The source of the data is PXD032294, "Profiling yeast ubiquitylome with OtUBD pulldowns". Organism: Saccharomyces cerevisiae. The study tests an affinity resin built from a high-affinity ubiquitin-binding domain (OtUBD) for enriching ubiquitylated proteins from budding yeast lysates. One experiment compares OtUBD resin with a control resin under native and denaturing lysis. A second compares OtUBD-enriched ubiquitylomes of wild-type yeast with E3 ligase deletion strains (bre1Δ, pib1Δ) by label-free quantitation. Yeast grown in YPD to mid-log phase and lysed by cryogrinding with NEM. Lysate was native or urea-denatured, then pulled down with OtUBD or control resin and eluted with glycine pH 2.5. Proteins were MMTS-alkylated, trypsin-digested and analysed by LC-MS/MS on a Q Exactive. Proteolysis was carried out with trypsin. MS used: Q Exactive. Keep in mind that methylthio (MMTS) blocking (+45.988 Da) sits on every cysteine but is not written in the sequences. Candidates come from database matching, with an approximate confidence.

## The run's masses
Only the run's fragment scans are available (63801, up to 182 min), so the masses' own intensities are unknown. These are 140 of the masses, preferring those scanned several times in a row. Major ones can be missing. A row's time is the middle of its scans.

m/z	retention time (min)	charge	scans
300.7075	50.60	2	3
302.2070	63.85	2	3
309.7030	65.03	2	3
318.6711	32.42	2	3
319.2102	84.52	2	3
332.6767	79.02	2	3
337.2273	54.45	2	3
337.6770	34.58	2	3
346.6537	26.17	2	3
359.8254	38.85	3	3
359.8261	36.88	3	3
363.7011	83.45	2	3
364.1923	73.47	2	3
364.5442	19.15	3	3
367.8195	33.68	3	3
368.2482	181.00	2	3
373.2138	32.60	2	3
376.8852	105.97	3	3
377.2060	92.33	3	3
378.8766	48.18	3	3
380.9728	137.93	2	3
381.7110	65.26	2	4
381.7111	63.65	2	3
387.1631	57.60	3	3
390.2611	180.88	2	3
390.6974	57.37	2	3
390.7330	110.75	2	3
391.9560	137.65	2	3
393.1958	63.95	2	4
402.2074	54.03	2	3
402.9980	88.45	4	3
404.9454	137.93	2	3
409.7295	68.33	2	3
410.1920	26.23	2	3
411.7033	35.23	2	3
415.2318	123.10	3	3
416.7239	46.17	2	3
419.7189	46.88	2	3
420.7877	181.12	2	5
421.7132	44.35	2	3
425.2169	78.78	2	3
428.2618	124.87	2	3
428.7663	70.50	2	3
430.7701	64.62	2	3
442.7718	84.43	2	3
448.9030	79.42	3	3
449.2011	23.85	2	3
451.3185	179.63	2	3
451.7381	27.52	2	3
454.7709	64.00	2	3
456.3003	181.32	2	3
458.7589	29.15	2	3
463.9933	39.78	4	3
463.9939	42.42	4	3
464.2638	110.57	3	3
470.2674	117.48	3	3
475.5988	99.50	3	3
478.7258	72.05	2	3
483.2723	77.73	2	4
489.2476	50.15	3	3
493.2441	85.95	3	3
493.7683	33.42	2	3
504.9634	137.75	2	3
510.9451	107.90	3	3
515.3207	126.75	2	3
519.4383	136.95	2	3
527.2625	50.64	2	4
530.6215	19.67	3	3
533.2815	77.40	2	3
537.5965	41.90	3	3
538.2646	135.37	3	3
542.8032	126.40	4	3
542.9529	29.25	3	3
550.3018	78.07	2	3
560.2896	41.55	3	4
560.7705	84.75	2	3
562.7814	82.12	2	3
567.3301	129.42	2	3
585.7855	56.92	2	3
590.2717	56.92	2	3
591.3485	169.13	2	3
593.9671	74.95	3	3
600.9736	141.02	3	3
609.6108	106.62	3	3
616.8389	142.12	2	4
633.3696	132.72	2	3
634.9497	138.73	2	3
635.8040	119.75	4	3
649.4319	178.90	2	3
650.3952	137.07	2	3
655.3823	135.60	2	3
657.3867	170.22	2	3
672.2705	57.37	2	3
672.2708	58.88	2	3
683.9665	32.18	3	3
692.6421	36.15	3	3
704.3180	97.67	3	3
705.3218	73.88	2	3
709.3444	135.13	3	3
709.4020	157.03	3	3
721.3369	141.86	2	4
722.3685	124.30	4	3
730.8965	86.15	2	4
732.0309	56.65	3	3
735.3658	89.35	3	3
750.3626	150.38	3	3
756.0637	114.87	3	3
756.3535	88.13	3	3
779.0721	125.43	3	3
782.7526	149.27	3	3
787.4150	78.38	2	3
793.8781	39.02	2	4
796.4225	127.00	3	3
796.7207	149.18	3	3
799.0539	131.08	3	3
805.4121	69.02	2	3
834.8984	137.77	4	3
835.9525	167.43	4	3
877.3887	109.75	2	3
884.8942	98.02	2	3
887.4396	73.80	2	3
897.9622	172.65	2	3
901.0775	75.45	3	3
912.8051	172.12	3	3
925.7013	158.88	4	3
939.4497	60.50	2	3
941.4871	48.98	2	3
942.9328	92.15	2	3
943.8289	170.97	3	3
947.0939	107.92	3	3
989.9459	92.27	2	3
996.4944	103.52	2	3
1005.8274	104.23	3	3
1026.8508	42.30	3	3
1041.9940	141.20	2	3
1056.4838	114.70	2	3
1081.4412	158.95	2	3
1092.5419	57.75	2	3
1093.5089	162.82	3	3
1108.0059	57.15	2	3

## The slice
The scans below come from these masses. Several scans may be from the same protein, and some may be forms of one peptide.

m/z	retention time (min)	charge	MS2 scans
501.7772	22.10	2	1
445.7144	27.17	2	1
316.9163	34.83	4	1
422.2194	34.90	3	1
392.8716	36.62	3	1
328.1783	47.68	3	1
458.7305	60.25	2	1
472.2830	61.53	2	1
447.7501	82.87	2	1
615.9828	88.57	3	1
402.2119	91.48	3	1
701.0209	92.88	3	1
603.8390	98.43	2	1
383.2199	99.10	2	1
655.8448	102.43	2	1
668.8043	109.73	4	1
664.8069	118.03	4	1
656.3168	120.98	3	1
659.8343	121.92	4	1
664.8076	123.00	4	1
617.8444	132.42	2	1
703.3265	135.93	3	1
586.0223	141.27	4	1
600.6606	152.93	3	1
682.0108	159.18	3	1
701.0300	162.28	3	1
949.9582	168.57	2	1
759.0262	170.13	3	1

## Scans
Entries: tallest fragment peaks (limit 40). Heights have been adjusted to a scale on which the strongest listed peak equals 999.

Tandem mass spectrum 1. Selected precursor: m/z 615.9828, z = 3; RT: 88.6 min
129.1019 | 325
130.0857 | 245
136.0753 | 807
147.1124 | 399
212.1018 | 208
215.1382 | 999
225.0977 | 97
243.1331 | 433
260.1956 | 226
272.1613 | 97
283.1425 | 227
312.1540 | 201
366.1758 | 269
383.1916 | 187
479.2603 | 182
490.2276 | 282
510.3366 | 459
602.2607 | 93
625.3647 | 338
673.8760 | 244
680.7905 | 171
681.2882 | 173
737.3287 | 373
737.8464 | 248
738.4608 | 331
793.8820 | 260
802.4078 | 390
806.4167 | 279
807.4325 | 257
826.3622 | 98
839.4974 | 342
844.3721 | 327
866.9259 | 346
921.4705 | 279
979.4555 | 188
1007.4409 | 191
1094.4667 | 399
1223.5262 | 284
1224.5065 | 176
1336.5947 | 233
Match: LEENRDSYTLDHIIK - 99%
From: Pescadillo homolog (NOP7, P53261)
Annotation:
  129.1019 y1-H2O+
  130.0857 y1-NH3+
  136.0753 Imm-Y
  147.1124 y1+
  215.1382 a2+
  243.1331 b2+
  260.1956 y2+
  366.1758 int(LDH)
  479.2603 int(LDHI)
  510.3366 y4+
  625.3647 y5+
  737.3287 b12++
  793.8820 b13++
  802.4078 y13++
  826.3622 b7-H2O+
  839.4974 y7+
  844.3721 b7+
  866.9259 y14++
  1007.4409 b8+
  1336.5947 b11+

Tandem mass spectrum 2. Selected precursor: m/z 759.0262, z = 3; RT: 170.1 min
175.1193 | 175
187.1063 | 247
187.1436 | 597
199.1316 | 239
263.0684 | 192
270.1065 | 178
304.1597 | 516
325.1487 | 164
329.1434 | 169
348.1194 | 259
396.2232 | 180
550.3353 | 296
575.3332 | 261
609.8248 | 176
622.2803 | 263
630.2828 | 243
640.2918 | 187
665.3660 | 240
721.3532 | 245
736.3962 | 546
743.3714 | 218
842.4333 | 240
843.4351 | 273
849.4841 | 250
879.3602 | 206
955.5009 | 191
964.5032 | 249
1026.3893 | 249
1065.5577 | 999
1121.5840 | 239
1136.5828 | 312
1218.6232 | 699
Match: M(ox)EAALTMDM(ox)LATDLADYLVR - 80% / M(ox)EAALTM(ox)DMLATDLADYLVR - 10% / MEAALTM(ox)DM(ox)LATDLADYLVR - 10%
From: Argininosuccinate lyase (ARG4, P04076)
Annotation (best match):
  175.1193 y1+
  348.1194 b3+
  550.3353 y4+
  665.3660 y5+
  736.3962 y6+
  849.4841 y7+
  879.3602 b8+
  964.5032 y8+
  1026.3893 b9+
  1065.5577 y9+
  1136.5828 y10+

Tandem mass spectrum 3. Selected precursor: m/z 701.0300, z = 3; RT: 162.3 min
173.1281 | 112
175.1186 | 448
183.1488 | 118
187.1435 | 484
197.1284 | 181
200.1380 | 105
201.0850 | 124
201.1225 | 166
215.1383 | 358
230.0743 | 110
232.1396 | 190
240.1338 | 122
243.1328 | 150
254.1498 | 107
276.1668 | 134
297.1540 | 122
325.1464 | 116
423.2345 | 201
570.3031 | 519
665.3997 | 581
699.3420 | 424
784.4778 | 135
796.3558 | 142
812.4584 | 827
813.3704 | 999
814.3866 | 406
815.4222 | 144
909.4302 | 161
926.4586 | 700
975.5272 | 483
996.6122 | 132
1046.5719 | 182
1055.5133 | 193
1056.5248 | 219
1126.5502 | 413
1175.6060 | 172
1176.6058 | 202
Match: unidentified

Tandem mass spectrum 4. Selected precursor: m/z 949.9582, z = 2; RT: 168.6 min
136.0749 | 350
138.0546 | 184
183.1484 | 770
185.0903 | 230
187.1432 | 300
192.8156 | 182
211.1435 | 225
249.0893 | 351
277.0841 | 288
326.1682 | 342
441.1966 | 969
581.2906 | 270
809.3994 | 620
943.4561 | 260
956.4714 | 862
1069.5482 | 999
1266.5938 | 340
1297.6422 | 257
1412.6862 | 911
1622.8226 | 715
Match: M(ox)EPIDDILFEVTDAFK - 45% / M(ox)EPIDDLLFEVTDAFK - 45%
From: YAP1-binding protein 1 (YBP1, P38315)
Annotation (best match):
  183.1484 int(PI-CO)
  211.1435 int(PI)
  249.0893 a2+
  277.0841 b2+
  326.1682 int(PID)
  441.1966 int(PIDD)
  581.2906 y5+
  809.3994 y7+
  956.4714 y8+
  1069.5482 y9+
  1412.6862 y12+
  1622.8226 y14+

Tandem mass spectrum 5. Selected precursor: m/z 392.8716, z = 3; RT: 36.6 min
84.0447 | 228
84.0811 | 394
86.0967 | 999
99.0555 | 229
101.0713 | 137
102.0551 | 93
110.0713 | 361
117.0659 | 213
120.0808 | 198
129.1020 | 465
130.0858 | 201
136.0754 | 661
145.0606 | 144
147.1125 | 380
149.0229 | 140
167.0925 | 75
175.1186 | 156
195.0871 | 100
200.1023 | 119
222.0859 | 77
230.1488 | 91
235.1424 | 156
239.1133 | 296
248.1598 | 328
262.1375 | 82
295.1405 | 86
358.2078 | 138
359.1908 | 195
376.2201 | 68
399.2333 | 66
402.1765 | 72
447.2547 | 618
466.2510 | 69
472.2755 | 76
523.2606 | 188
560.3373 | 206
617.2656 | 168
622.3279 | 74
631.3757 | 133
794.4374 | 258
Match: GSTHYALAQTK - 99%
From: T-complex protein 1 subunit zeta (CCT6, P39079)
Annotation:
  84.0447 Imm-Q-NH3
  84.0811 Imm-K-NH3
  86.0967 Imm-L/I
  101.0713 Imm-Q
  110.0713 Imm-H
  117.0659 a2+
  129.1020 y1-H2O+
  130.0858 y1-NH3+
  136.0754 Imm-Y
  145.0606 b2+
  147.1125 y1+
  200.1023 int(AQ)
  230.1488 y2-H2O+
  239.1133 int(TH)
  248.1598 y2+
  358.2078 y3-H2O+
  359.1908 y3-NH3+
  376.2201 y3+
  402.1765 int(THY)
  447.2547 y4+
  466.2510 y8++
  560.3373 y5+
  617.2656 b6+
  631.3757 y6+
  794.4374 y7+

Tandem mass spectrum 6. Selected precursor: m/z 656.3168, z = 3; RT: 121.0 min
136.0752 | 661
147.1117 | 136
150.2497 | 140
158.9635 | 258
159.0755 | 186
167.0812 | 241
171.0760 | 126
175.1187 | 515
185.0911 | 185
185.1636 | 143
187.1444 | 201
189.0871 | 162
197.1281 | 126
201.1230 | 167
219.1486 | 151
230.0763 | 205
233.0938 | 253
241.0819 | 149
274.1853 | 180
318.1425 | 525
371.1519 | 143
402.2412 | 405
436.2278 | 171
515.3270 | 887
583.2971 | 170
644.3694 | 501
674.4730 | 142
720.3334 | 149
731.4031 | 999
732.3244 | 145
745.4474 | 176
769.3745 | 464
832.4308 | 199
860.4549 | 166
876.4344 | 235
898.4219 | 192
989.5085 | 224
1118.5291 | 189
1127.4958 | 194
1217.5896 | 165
Match: EMFDKVVEEESELQVR - 99%
From: YAP1-binding protein 1 (YBP1, P38315)
Annotation:
  175.1187 y1+
  233.0938 a2+
  274.1853 y2+
  402.2412 y3+
  515.3270 y4+
  644.3694 y5+
  731.4031 y6+
  732.3244 b6-H2O+
  860.4549 y7+
  1118.5291 y9+
  1217.5896 y10+

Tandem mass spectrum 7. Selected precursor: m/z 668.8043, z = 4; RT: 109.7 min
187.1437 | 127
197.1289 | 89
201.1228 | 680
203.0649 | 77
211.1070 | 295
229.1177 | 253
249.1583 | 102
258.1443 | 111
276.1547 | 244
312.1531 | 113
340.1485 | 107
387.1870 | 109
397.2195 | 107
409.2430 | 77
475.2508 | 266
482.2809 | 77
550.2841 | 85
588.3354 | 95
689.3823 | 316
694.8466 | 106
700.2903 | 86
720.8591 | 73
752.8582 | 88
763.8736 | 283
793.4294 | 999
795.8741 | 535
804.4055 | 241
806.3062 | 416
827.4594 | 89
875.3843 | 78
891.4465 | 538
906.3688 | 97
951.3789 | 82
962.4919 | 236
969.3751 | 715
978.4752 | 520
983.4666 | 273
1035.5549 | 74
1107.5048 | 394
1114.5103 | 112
Match: GSTM(ox)HFEYISDSTTHALM(ox)NLQEK - 90%
From: 6,7-dimethyl-8-ribityllumazine synthase (RIB4, P50861)
Annotation:
  258.1443 y2-H2O+
  276.1547 y2+
  387.1870 y3-NH3+
  550.2841 y9++
  694.8466 y12++
  763.8736 y14-CH4SO++
  795.8741 y14++
  806.3062 b7+
  827.4594 y7-CH4SO+
  891.4465 y7+
  951.3789 b8-H2O+
  962.4919 y8+
  969.3751 b8+
  1035.5549 y9-CH4SO+

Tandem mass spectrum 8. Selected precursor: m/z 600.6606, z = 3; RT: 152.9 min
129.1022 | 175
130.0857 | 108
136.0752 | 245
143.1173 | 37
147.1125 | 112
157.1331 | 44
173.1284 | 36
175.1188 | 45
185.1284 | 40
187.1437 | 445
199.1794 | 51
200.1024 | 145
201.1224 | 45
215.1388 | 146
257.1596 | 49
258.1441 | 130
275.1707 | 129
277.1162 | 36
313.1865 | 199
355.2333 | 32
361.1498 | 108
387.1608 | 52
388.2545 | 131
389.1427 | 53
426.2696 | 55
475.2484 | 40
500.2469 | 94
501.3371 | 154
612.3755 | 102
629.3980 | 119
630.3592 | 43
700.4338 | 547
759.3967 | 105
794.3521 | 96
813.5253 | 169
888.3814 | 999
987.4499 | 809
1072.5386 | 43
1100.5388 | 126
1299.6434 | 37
Match: (pyro)-QGGYLRDDVIAQLIQK - 99%
From: Nucleolar protein 9 (NOP9, P47077)
Annotation:
  129.1022 y1-H2O+
  130.0857 y1-NH3+
  136.0752 Imm-Y
  147.1125 y1+
  157.1331 int(IA-CO)
  185.1284 int(IA)
  200.1024 int(AQ)
  257.1596 y2-H2O+
  258.1441 y2-NH3+
  275.1707 y2+
  313.1865 int(IAQ)
  355.2333 int(QLI)
  361.1498 a4+
  387.1608 int(RDD)
  388.2545 y3+
  389.1427 b4+
  426.2696 int(IAQL)
  500.2469 int(LRDD)
  501.3371 y4+
  612.3755 y5-NH3+
  629.3980 y5+
  700.4338 y6+
  813.5253 y7+
  888.3814 b8+
  987.4499 b9+
  1072.5386 a10+
  1100.5388 b10+
  1299.6434 b12+

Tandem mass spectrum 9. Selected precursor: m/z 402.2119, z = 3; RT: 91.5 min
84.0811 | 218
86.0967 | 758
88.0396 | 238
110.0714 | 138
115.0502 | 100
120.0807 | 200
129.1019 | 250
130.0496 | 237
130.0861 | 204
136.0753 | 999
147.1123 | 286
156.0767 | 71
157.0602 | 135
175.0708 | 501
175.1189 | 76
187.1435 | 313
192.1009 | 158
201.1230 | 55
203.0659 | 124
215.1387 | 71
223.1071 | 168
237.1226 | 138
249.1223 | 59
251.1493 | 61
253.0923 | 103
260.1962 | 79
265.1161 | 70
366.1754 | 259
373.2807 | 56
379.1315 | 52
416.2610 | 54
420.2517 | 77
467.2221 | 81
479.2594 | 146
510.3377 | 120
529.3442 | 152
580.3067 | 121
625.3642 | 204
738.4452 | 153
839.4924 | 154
Relative to scan 1, the neutral mass is about 641.31 Da lighter. Shared peaks include scan 1's y1+, y2+, y4+, y5+ and y7+. Moved by the same mass: that scan's b7+ to 203.0659 (b2+ here).
Match: DSYTLDHIIK - 99%
From: Pescadillo homolog (NOP7, P53261)
Annotation:
  84.0811 Imm-K-NH3
  86.0967 Imm-L/I
  88.0396 a1+
  110.0714 Imm-H
  129.1019 y1-H2O+
  130.0861 y1-NH3+
  136.0753 Imm-Y
  147.1123 y1+
  175.0708 a2+
  187.1435 y3++
  203.0659 b2+
  215.1387 int(TL)
  237.1226 int(YT-CO)
  251.1493 int(HI)
  253.0923 int(DH)
  260.1962 y2+
  265.1161 int(YT)
  366.1754 int(LDH)
  373.2807 y3+
  420.2517 y7++
  467.2221 int(TLDH)
  479.2594 int(LDHI)
  510.3377 y4+
  625.3642 y5+
  738.4452 y6+
  839.4924 y7+

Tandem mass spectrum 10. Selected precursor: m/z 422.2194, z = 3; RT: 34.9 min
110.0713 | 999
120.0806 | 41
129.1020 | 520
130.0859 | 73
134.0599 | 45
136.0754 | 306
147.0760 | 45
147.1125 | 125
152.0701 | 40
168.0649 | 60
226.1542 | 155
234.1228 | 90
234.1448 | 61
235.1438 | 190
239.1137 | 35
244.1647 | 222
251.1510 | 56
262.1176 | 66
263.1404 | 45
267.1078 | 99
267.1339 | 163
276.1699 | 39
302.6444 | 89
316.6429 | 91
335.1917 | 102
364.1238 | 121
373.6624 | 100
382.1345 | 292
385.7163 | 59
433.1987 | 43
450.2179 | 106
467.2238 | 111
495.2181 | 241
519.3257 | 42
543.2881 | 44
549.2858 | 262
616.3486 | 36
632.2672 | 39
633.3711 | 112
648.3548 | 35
Match: HEDIHNFKPK - 99%
From: Asparagine synthetase [glutamine-hydrolyzing] 2 (ASN2, P49090)
Annotation:
  110.0713 Imm-H
  120.0806 Imm-F
  129.1020 y1-H2O+
  130.0859 y1-NH3+
  134.0599 b2++
  147.1125 y1+
  226.1542 y2-H2O+
  234.1228 int(NF-CO)
  239.1137 a2+
  244.1647 y2+
  251.1510 int(IH)
  262.1176 int(NF)
  267.1078 b2+
  276.1699 int(FK)
  316.6429 b5++
  364.1238 b3-H2O+
  373.6624 b6++
  382.1345 b3+
  385.7163 y6++
  467.2238 a4+
  495.2181 b4+
  519.3257 y4+
  616.3486 y5-NH3+
  632.2672 b5+
  633.3711 y5+

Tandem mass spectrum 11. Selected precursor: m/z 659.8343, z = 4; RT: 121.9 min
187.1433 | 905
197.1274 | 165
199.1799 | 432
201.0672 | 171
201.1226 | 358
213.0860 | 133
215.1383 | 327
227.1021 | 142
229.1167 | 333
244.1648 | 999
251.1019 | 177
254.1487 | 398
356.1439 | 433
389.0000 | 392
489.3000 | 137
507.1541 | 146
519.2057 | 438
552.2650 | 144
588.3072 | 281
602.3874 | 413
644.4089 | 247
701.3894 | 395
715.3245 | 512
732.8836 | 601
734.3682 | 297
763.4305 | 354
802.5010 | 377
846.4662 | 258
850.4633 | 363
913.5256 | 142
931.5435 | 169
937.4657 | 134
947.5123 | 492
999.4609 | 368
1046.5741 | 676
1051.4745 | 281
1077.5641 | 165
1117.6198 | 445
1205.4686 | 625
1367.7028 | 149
Match: not identified
Part of the spectrum fits: GTLDETVLQTLK, charge 2, m/z 659.37; its peaks: y4+ 489.3000, y5+ 602.3874, y7+ 802.5010, y8+ 931.5435, y9+ 1046.5741

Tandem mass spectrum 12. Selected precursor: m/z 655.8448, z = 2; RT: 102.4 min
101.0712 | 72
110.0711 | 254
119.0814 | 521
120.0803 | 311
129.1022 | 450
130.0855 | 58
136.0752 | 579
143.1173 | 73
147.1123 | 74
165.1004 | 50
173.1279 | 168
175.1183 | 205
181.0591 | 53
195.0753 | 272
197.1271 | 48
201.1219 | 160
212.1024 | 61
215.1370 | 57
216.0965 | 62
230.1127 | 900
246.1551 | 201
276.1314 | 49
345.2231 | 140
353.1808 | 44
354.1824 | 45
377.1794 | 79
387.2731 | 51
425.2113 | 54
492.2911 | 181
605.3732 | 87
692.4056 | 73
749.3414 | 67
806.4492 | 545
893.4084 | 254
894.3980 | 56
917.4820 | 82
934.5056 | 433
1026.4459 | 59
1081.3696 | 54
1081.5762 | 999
Match: TQFQNSLFVAR - 99%
From: Glutamate decarboxylase (GAD1, Q04792)
Annotation:
  101.0712 Imm-Q
  120.0803 Imm-F
  173.1279 int(SL-CO)
  175.1183 y1+
  201.1219 int(SL)
  212.1024 b2-H2O+
  230.1127 b2+
  246.1551 y2+
  276.1314 int(QF)
  345.2231 y3+
  377.1794 b3+
  492.2911 y4+
  605.3732 y5+
  692.4056 y6+
  806.4492 y7+
  917.4820 y8-NH3+
  934.5056 y8+
  1081.5762 y9+

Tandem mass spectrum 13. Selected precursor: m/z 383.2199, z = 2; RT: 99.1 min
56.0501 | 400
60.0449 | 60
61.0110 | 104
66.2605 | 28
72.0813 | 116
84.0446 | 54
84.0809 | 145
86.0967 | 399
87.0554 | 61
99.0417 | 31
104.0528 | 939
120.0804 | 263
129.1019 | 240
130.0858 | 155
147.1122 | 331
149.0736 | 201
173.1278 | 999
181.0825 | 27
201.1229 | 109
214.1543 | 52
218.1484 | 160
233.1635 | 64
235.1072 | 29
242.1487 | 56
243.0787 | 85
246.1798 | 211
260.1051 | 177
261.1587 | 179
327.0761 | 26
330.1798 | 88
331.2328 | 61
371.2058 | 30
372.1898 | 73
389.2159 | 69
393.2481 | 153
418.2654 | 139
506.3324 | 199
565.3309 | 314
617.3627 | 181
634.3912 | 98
Match: unknown

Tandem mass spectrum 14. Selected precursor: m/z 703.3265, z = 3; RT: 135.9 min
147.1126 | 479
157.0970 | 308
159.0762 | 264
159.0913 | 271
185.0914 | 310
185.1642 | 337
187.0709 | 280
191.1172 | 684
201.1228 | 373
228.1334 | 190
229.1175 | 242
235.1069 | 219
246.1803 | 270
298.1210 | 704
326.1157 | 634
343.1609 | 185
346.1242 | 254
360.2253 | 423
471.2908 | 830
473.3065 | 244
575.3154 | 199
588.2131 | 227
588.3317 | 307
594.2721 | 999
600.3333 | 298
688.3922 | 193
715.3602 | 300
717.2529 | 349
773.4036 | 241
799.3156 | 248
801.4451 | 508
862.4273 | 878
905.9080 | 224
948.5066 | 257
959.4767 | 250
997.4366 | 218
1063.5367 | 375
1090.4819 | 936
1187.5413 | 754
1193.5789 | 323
Match: no reliable match

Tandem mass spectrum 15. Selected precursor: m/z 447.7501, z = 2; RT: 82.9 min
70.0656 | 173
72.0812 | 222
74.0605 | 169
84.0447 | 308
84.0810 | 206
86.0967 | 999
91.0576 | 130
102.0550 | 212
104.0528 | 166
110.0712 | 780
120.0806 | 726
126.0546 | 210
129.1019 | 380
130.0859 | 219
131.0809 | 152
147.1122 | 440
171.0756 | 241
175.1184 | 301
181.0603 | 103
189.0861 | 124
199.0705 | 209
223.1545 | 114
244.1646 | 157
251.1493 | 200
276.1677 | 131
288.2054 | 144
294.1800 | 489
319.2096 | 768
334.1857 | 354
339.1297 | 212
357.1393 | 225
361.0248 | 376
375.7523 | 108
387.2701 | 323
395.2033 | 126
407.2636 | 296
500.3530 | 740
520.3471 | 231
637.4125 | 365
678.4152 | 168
Match: ESGTLLFK - 99%
From: Peptidyl-prolyl cis-trans isomerase CYP7 (CPR7, P47103)
Annotation:
  74.0605 Imm-T
  84.0447 Imm-E-H2O
  84.0810 Imm-K-NH3
  86.0967 Imm-L/I
  102.0550 a1+
  120.0806 Imm-F
  129.1019 y1-H2O+
  130.0859 y1-NH3+
  147.1122 y1+
  189.0861 a2+
  199.0705 b2-H2O+
  276.1677 y2-H2O+
  294.1800 y2+
  357.1393 b4-H2O+
  407.2636 y3+
  520.3471 y4+
  678.4152 y6+

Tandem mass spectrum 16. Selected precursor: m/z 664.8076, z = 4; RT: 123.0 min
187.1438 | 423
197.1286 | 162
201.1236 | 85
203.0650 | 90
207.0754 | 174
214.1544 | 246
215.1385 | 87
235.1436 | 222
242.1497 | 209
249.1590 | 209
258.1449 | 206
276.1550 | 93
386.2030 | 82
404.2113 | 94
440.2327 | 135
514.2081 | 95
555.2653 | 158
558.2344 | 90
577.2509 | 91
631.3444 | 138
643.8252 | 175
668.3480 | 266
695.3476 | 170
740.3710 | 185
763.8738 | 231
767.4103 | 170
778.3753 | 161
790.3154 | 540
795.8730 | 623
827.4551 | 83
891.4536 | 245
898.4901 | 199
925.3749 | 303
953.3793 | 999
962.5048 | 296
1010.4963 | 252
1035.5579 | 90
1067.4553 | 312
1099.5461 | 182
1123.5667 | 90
Compared with scan 7, the neutral mass is about 15.99 Da lighter. Recurring here: that scan's y2+, y7+, y8+ and y14++. Moved by the same mass: scan 7's b7+ to 790.3154, b8+ to 953.3793.
Match: GSTMHFEYISDSTTHALM(ox)NLQEK - 99%
From: 6,7-dimethyl-8-ribityllumazine synthase (RIB4, P50861)
Annotation:
  201.1236 int(IS)
  203.0650 int(SD)
  214.1544 int(LQ-CO)
  242.1497 int(LQ)
  258.1449 y2-H2O+
  276.1550 y2+
  386.2030 y3-H2O+
  404.2113 y3+
  514.2081 b5+
  577.2509 b10++
  631.3444 y5+
  763.8738 y14-CH4SO++
  778.3753 y6+
  790.3154 b7+
  795.8730 y14++
  827.4551 y7-CH4SO+
  891.4536 y7+
  953.3793 b8+
  962.5048 y8+
  1035.5579 y9-CH4SO+
  1099.5461 y9+

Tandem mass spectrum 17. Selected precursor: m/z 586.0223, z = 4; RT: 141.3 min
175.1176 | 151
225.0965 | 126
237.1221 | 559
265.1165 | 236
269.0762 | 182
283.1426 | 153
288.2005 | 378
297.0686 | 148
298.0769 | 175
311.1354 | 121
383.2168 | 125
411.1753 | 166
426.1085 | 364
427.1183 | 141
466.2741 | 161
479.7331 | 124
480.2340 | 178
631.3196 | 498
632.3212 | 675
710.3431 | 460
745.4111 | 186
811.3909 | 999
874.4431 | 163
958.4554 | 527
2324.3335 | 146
Match: WSHWLSSYATYFTEDYKR via the M+1 peak - 90%
From: Argininosuccinate lyase (ARG4, P04076)
Annotation:
  175.1176 y1+
  411.1753 b3+
  466.2741 y3+
  479.7331 y7++
  480.2340 y7++ isotope
  710.3431 b5+
  811.3909 y6+
  958.4554 y7+

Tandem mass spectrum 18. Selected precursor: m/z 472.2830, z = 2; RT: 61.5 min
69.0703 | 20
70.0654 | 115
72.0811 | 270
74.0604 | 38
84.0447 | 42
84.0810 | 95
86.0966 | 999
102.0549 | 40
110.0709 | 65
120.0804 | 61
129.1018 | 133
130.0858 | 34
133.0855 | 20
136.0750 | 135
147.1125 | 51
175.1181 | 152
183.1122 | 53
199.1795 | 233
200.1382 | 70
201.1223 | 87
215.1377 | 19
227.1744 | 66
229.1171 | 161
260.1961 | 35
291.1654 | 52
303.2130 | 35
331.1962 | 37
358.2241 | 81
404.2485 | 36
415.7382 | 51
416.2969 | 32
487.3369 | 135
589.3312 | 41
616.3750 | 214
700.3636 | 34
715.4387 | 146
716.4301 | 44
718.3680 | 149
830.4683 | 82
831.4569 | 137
Match: LDVEALKR - 99%
From: Cell division control protein 10 (CDC10, P25342)
Annotation:
  72.0811 Imm-V
  84.0447 Imm-E-H2O
  84.0810 Imm-K-NH3
  86.0966 Imm-L/I
  102.0549 Imm-E
  175.1181 y1+
  201.1223 a2+
  229.1171 b2+
  303.2130 y2+
  358.2241 y6++
  415.7382 y7++
  416.2969 y3+
  487.3369 y4+
  616.3750 y5+
  715.4387 y6+
  830.4683 y7+

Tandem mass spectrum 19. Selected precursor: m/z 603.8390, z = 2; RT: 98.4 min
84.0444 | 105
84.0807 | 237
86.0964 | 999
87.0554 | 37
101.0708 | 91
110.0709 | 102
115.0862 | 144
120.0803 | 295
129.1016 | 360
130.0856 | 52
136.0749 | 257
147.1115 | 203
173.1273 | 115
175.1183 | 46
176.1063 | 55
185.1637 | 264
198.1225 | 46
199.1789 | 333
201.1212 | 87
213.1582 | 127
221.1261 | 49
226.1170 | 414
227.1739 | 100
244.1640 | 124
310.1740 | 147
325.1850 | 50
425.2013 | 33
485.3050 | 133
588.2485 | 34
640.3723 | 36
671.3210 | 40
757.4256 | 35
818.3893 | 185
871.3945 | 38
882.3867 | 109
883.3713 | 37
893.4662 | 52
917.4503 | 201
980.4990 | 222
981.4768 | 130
Match: LLSSSFSPQLK - 90%
From: Protein STU1 (STU1, P38198)
Annotation:
  84.0444 Imm-Q-NH3
  84.0807 Imm-K-NH3
  86.0964 Imm-L/I
  101.0708 Imm-Q
  120.0803 Imm-F
  129.1016 y1-H2O+
  130.0856 y1-NH3+
  147.1115 y1+
  199.1789 a2+
  227.1739 b2+
  485.3050 y4+
  893.4662 y8+
  980.4990 y9+

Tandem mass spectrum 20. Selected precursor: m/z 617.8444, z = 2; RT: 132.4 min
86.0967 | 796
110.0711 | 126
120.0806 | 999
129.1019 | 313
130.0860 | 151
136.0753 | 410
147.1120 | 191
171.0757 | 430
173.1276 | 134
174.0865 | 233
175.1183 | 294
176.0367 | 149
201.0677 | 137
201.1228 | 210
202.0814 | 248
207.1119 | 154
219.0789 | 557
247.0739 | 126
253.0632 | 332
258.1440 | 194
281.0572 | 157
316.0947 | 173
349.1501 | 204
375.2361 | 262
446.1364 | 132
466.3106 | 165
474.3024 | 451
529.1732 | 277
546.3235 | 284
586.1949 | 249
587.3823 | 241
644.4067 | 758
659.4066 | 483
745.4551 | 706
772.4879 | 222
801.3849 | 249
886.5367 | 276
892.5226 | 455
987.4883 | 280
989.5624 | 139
Match: NSFNILSAIQK - 99%
From: ATP-dependent RNA helicase DBP5 (DBP5, P20449)
Annotation:
  86.0967 Imm-L/I
  120.0806 Imm-F
  129.1019 y1-H2O+
  130.0860 y1-NH3+
  147.1120 y1+
  174.0865 a2+
  202.0814 b2+
  258.1440 y2-NH3+
  349.1501 b3+
  546.3235 y5+
  659.4066 y6+
  772.4879 y7+
  886.5367 y8+

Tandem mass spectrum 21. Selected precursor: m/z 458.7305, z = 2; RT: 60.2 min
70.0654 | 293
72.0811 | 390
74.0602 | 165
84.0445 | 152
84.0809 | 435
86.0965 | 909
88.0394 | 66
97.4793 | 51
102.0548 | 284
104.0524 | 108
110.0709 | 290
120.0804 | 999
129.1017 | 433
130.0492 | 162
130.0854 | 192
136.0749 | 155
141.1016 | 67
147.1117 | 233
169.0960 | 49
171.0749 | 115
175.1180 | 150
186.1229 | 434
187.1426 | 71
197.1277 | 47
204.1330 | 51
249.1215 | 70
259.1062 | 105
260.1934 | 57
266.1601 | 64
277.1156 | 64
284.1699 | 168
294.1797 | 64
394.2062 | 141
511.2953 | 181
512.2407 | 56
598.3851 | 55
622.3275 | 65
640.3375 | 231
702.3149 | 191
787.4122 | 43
Match: (ac)-SFENLHK - 99%
From: Putative glucokinase-2 (EMI2, Q04409)
Annotation:
  84.0445 Imm-E-H2O
  84.0809 Imm-K-NH3
  86.0965 Imm-L/I
  102.0548 a1+
  110.0709 Imm-H
  120.0804 Imm-F
  129.1017 y1-H2O+
  130.0492 b1+
  130.0854 y1-NH3+
  147.1117 y1+
  249.1215 a2+
  259.1062 b2-H2O+
  266.1601 y2-H2O+
  277.1156 b2+
  284.1699 y2+
  394.2062 y6++
  511.2953 y4+
  622.3275 y5-H2O+
  640.3375 y5+
  787.4122 y6+

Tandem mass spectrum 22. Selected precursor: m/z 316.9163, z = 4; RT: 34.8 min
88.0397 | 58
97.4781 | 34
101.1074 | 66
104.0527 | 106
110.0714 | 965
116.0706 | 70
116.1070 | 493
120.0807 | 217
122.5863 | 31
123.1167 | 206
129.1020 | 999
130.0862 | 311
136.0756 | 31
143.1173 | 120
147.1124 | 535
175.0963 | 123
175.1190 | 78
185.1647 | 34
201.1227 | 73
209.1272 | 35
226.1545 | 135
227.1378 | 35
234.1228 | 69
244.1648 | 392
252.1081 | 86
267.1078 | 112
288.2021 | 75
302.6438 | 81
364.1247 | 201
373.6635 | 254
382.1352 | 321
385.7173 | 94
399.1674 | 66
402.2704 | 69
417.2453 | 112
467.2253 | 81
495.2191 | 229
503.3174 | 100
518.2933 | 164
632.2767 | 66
Same neutral mass as scan 10, in a different charge state and at about the same time. The peaks in common include scan 10's b2+, b3+, b4+, b5+, b6++, y1+, y2+ and y6++.
Match: HEDIHNFKPK - 99%
From: Asparagine synthetase [glutamine-hydrolyzing] 2 (ASN2, P49090)
Annotation:
  88.0397 Imm-D
  101.1074 Imm-K
  110.0714 Imm-H
  120.0807 Imm-F
  122.5863 y2++
  129.1020 y1-H2O+
  130.0862 y1-NH3+
  147.1124 y1+
  226.1545 y2-H2O+
  227.1378 y2-NH3+
  244.1648 y2+
  252.1081 int(HN)
  267.1078 b2+
  364.1247 b3-H2O+
  373.6635 b6++
  382.1352 b3+
  385.7173 y6++
  467.2253 a4+
  495.2191 b4+
  632.2767 b5+

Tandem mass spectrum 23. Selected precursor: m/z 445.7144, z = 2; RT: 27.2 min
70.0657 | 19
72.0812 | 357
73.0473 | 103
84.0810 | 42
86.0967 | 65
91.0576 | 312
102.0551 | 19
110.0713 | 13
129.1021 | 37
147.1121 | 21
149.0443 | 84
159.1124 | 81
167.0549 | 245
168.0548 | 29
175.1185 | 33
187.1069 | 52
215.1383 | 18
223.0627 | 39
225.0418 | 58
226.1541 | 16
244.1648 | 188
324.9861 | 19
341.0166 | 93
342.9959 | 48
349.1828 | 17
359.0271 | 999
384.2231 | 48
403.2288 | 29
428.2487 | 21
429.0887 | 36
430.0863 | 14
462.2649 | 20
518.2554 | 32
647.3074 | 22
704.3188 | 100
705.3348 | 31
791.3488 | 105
Match: VSGEDVER - 99%
From: 2-oxoglutarate dehydrogenase, mitochondrial (KGD1, P20967)
Annotation:
  72.0812 Imm-V
  102.0551 Imm-E
  159.1124 a2+
  175.1185 y1+
  187.1069 b2+
  403.2288 y3+
  518.2554 y4+
  704.3188 y6+
  791.3488 y7+

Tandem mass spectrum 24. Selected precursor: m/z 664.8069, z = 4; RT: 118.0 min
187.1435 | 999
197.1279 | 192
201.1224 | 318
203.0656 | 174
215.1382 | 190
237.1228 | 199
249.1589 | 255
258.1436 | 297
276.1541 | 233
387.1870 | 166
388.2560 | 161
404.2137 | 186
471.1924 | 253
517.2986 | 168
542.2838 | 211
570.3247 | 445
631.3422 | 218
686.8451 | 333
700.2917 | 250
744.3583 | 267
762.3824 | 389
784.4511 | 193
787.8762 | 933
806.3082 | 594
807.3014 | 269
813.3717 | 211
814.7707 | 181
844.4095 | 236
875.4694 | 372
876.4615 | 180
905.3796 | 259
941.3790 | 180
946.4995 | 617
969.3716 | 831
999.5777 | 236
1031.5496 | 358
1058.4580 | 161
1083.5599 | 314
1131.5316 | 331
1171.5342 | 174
The same precursor as scan 16, but 5 min earlier. A modification may sit on another residue here, which would move the fragments between the two sites. The peaks in common include scan 16's y2+, y3+ and y5+.
Match: GSTM(ox)HFEYISDSTTHALMNLQEK - 99%
From: 6,7-dimethyl-8-ribityllumazine synthase (RIB4, P50861)
Annotation:
  201.1224 int(IS)
  203.0656 int(SD)
  258.1436 y2-H2O+
  276.1541 y2+
  387.1870 y3-NH3+
  404.2137 y3+
  517.2986 y4+
  542.2838 y9++
  631.3422 y5+
  686.8451 y12++
  744.3583 y13++
  762.3824 y6+
  787.8762 y14++
  806.3082 b7+
  844.4095 y15++
  875.4694 y7+
  905.3796 b8-CH4SO+
  941.3790 a8+
  946.4995 y8+
  969.3716 b8+
  1083.5599 y9+

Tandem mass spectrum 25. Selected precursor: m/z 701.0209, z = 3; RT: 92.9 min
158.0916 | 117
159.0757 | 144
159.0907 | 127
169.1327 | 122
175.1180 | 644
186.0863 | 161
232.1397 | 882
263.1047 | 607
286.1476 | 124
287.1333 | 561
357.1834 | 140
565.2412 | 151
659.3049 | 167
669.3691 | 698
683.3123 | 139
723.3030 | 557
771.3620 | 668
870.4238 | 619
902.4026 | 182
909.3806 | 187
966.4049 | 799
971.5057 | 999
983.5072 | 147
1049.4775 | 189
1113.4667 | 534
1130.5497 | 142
Match: RAEGEIDVLM(ox)PGYTHLQR - 90%
From: Argininosuccinate lyase (ARG4, P04076)
Annotation:
  158.0916 y1-NH3+
  175.1180 y1+
  286.1476 y2-NH3+
  357.1834 b3+
  771.3620 b7+
  870.4238 b8+
  971.5057 y8+
  983.5072 b9+
  1130.5497 b10+

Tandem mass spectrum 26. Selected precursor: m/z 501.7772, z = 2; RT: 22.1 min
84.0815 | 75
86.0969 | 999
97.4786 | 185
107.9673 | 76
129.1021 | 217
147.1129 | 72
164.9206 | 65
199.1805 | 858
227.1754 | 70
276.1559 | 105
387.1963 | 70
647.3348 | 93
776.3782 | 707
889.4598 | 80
Match: LIEENKEK - 95%
From: Peptidyl-prolyl cis-trans isomerase CYP7 (CPR7, P47103)
Annotation:
  84.0815 Imm-K-NH3
  86.0969 Imm-L/I
  129.1021 y1-H2O+
  147.1129 y1+
  199.1805 a2+
  227.1754 b2+
  276.1559 y2+
  647.3348 y5+
  776.3782 y6+
  889.4598 y7+

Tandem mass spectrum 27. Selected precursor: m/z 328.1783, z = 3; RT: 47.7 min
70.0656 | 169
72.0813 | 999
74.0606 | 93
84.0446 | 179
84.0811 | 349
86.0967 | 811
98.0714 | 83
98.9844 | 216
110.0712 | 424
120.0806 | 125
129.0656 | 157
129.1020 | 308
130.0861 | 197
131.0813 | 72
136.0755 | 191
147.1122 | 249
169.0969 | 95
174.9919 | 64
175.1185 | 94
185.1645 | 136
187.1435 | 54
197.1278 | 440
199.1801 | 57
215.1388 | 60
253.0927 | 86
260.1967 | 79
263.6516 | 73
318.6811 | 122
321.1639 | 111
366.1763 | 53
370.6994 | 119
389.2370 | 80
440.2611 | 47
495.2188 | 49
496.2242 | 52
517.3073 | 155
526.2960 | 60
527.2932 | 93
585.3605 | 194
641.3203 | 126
Match: EIVDHLEK - 98%
From: 2-oxoglutarate dehydrogenase, mitochondrial (KGD1, P20967)
Annotation:
  72.0813 Imm-V
  74.0606 y1++
  84.0446 Imm-E-H2O
  84.0811 Imm-K-NH3
  86.0967 Imm-L/I
  110.0712 Imm-H
  129.1020 y1-H2O+
  130.0861 y1-NH3+
  147.1122 y1+
  215.1388 a2+
  253.0927 int(DH)
  263.6516 y4++
  321.1639 y5++
  366.1763 int(DHL)
  370.6994 y6++
  389.2370 y3+
  495.2188 int(DHLE)
  526.2960 y4+
  641.3203 y5+

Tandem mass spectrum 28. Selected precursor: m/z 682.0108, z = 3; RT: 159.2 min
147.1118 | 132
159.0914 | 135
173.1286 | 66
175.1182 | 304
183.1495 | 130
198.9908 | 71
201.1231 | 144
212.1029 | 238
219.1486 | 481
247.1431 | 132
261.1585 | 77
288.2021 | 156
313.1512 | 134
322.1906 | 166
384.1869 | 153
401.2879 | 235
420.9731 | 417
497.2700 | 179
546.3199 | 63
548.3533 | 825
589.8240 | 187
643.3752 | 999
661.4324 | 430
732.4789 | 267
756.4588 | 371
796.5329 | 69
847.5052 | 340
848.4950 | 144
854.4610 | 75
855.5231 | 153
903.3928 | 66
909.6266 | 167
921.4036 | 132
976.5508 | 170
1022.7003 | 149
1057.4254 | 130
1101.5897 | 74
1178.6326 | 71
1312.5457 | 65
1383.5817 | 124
Match: FVYSHADTFEDALFLLR - 99%
From: YAP1-binding protein 1 (YBP1, P38315)
Annotation:
  175.1182 y1+
  219.1486 a2+
  247.1431 b2+
  261.1585 int(LF)
  288.2021 y2+
  401.2879 y3+
  548.3533 y4+
  661.4324 y5+
  732.4789 y6+
  847.5052 y7+
  903.3928 b8-H2O+
  921.4036 b8+
  976.5508 y8+
  1312.5457 b11+
  1383.5817 b12+

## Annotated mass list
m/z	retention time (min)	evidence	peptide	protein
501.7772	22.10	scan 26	LIEENKEK	CPR7
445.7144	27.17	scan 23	VSGEDVER	KGD1
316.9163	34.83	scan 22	HEDIHNFKPK	ASN2
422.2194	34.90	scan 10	HEDIHNFKPK	ASN2
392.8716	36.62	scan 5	GSTHYALAQTK	CCT6
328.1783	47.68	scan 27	EIVDHLEK	KGD1
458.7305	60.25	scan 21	(ac)-SFENLHK	EMI2
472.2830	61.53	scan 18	LDVEALKR	CDC10
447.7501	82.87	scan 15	ESGTLLFK	CPR7
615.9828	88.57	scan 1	LEENRDSYTLDHIIK	NOP7
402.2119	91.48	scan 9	DSYTLDHIIK	NOP7
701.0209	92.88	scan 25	RAEGEIDVLM(ox)PGYTHLQR	ARG4
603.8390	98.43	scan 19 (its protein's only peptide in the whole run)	LLSSSFSPQLK	STU1 (rests on one peptide)
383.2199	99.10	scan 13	unassigned	-
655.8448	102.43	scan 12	TQFQNSLFVAR	GAD1
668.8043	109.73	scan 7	GSTM(ox)HFEYISDSTTHALM(ox)NLQEK	RIB4
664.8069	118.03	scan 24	GSTM(ox)HFEYISDSTTHALMNLQEK	RIB4
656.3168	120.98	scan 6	EMFDKVVEEESELQVR	YBP1
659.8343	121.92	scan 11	unassigned	-
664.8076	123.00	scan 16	GSTMHFEYISDSTTHALM(ox)NLQEK	RIB4
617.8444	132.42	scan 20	NSFNILSAIQK	DBP5
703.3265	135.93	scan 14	unassigned	-
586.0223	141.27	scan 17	WSHWLSSYATYFTEDYKR via the M+1 peak	ARG4
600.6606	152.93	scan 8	(pyro)-QGGYLRDDVIAQLIQK	NOP9
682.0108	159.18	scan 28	FVYSHADTFEDALFLLR	YBP1
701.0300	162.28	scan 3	unassigned	-
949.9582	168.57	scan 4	M(ox)EPIDDILFEVTDAFK (I or L uncertain)	YBP1
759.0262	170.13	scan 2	M(ox)EAALTMDM(ox)LATDLADYLVR (site uncertain)	ARG4

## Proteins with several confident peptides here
- Scans 1 and 9: 2 peptides of Pescadillo homolog (NOP7, P53261). These scans cover residues 105-119 of its 605 residues.
- Scans 2, 17 and 25: 3 peptides of Argininosuccinate lyase (ARG4, P04076). These scans cover residues 148-165, 171-188 and 362-381 of its 463 residues.
- Scans 4, 6 and 28: 3 peptides of YAP1-binding protein 1 (YBP1, P38315). These scans cover residues 1-16, 215-231 and 258-273 of its 674 residues.
- Scans 15 and 26: 2 peptides of Peptidyl-prolyl cis-trans isomerase CYP7 (CPR7, P47103). These scans cover residues 245-252 and 376-383 of its 393 residues.
- Scans 23 and 27: 2 peptides of 2-oxoglutarate dehydrogenase, mitochondrial (KGD1, P20967). These scans cover residues 199-206 and 668-675 of its 1014 residues.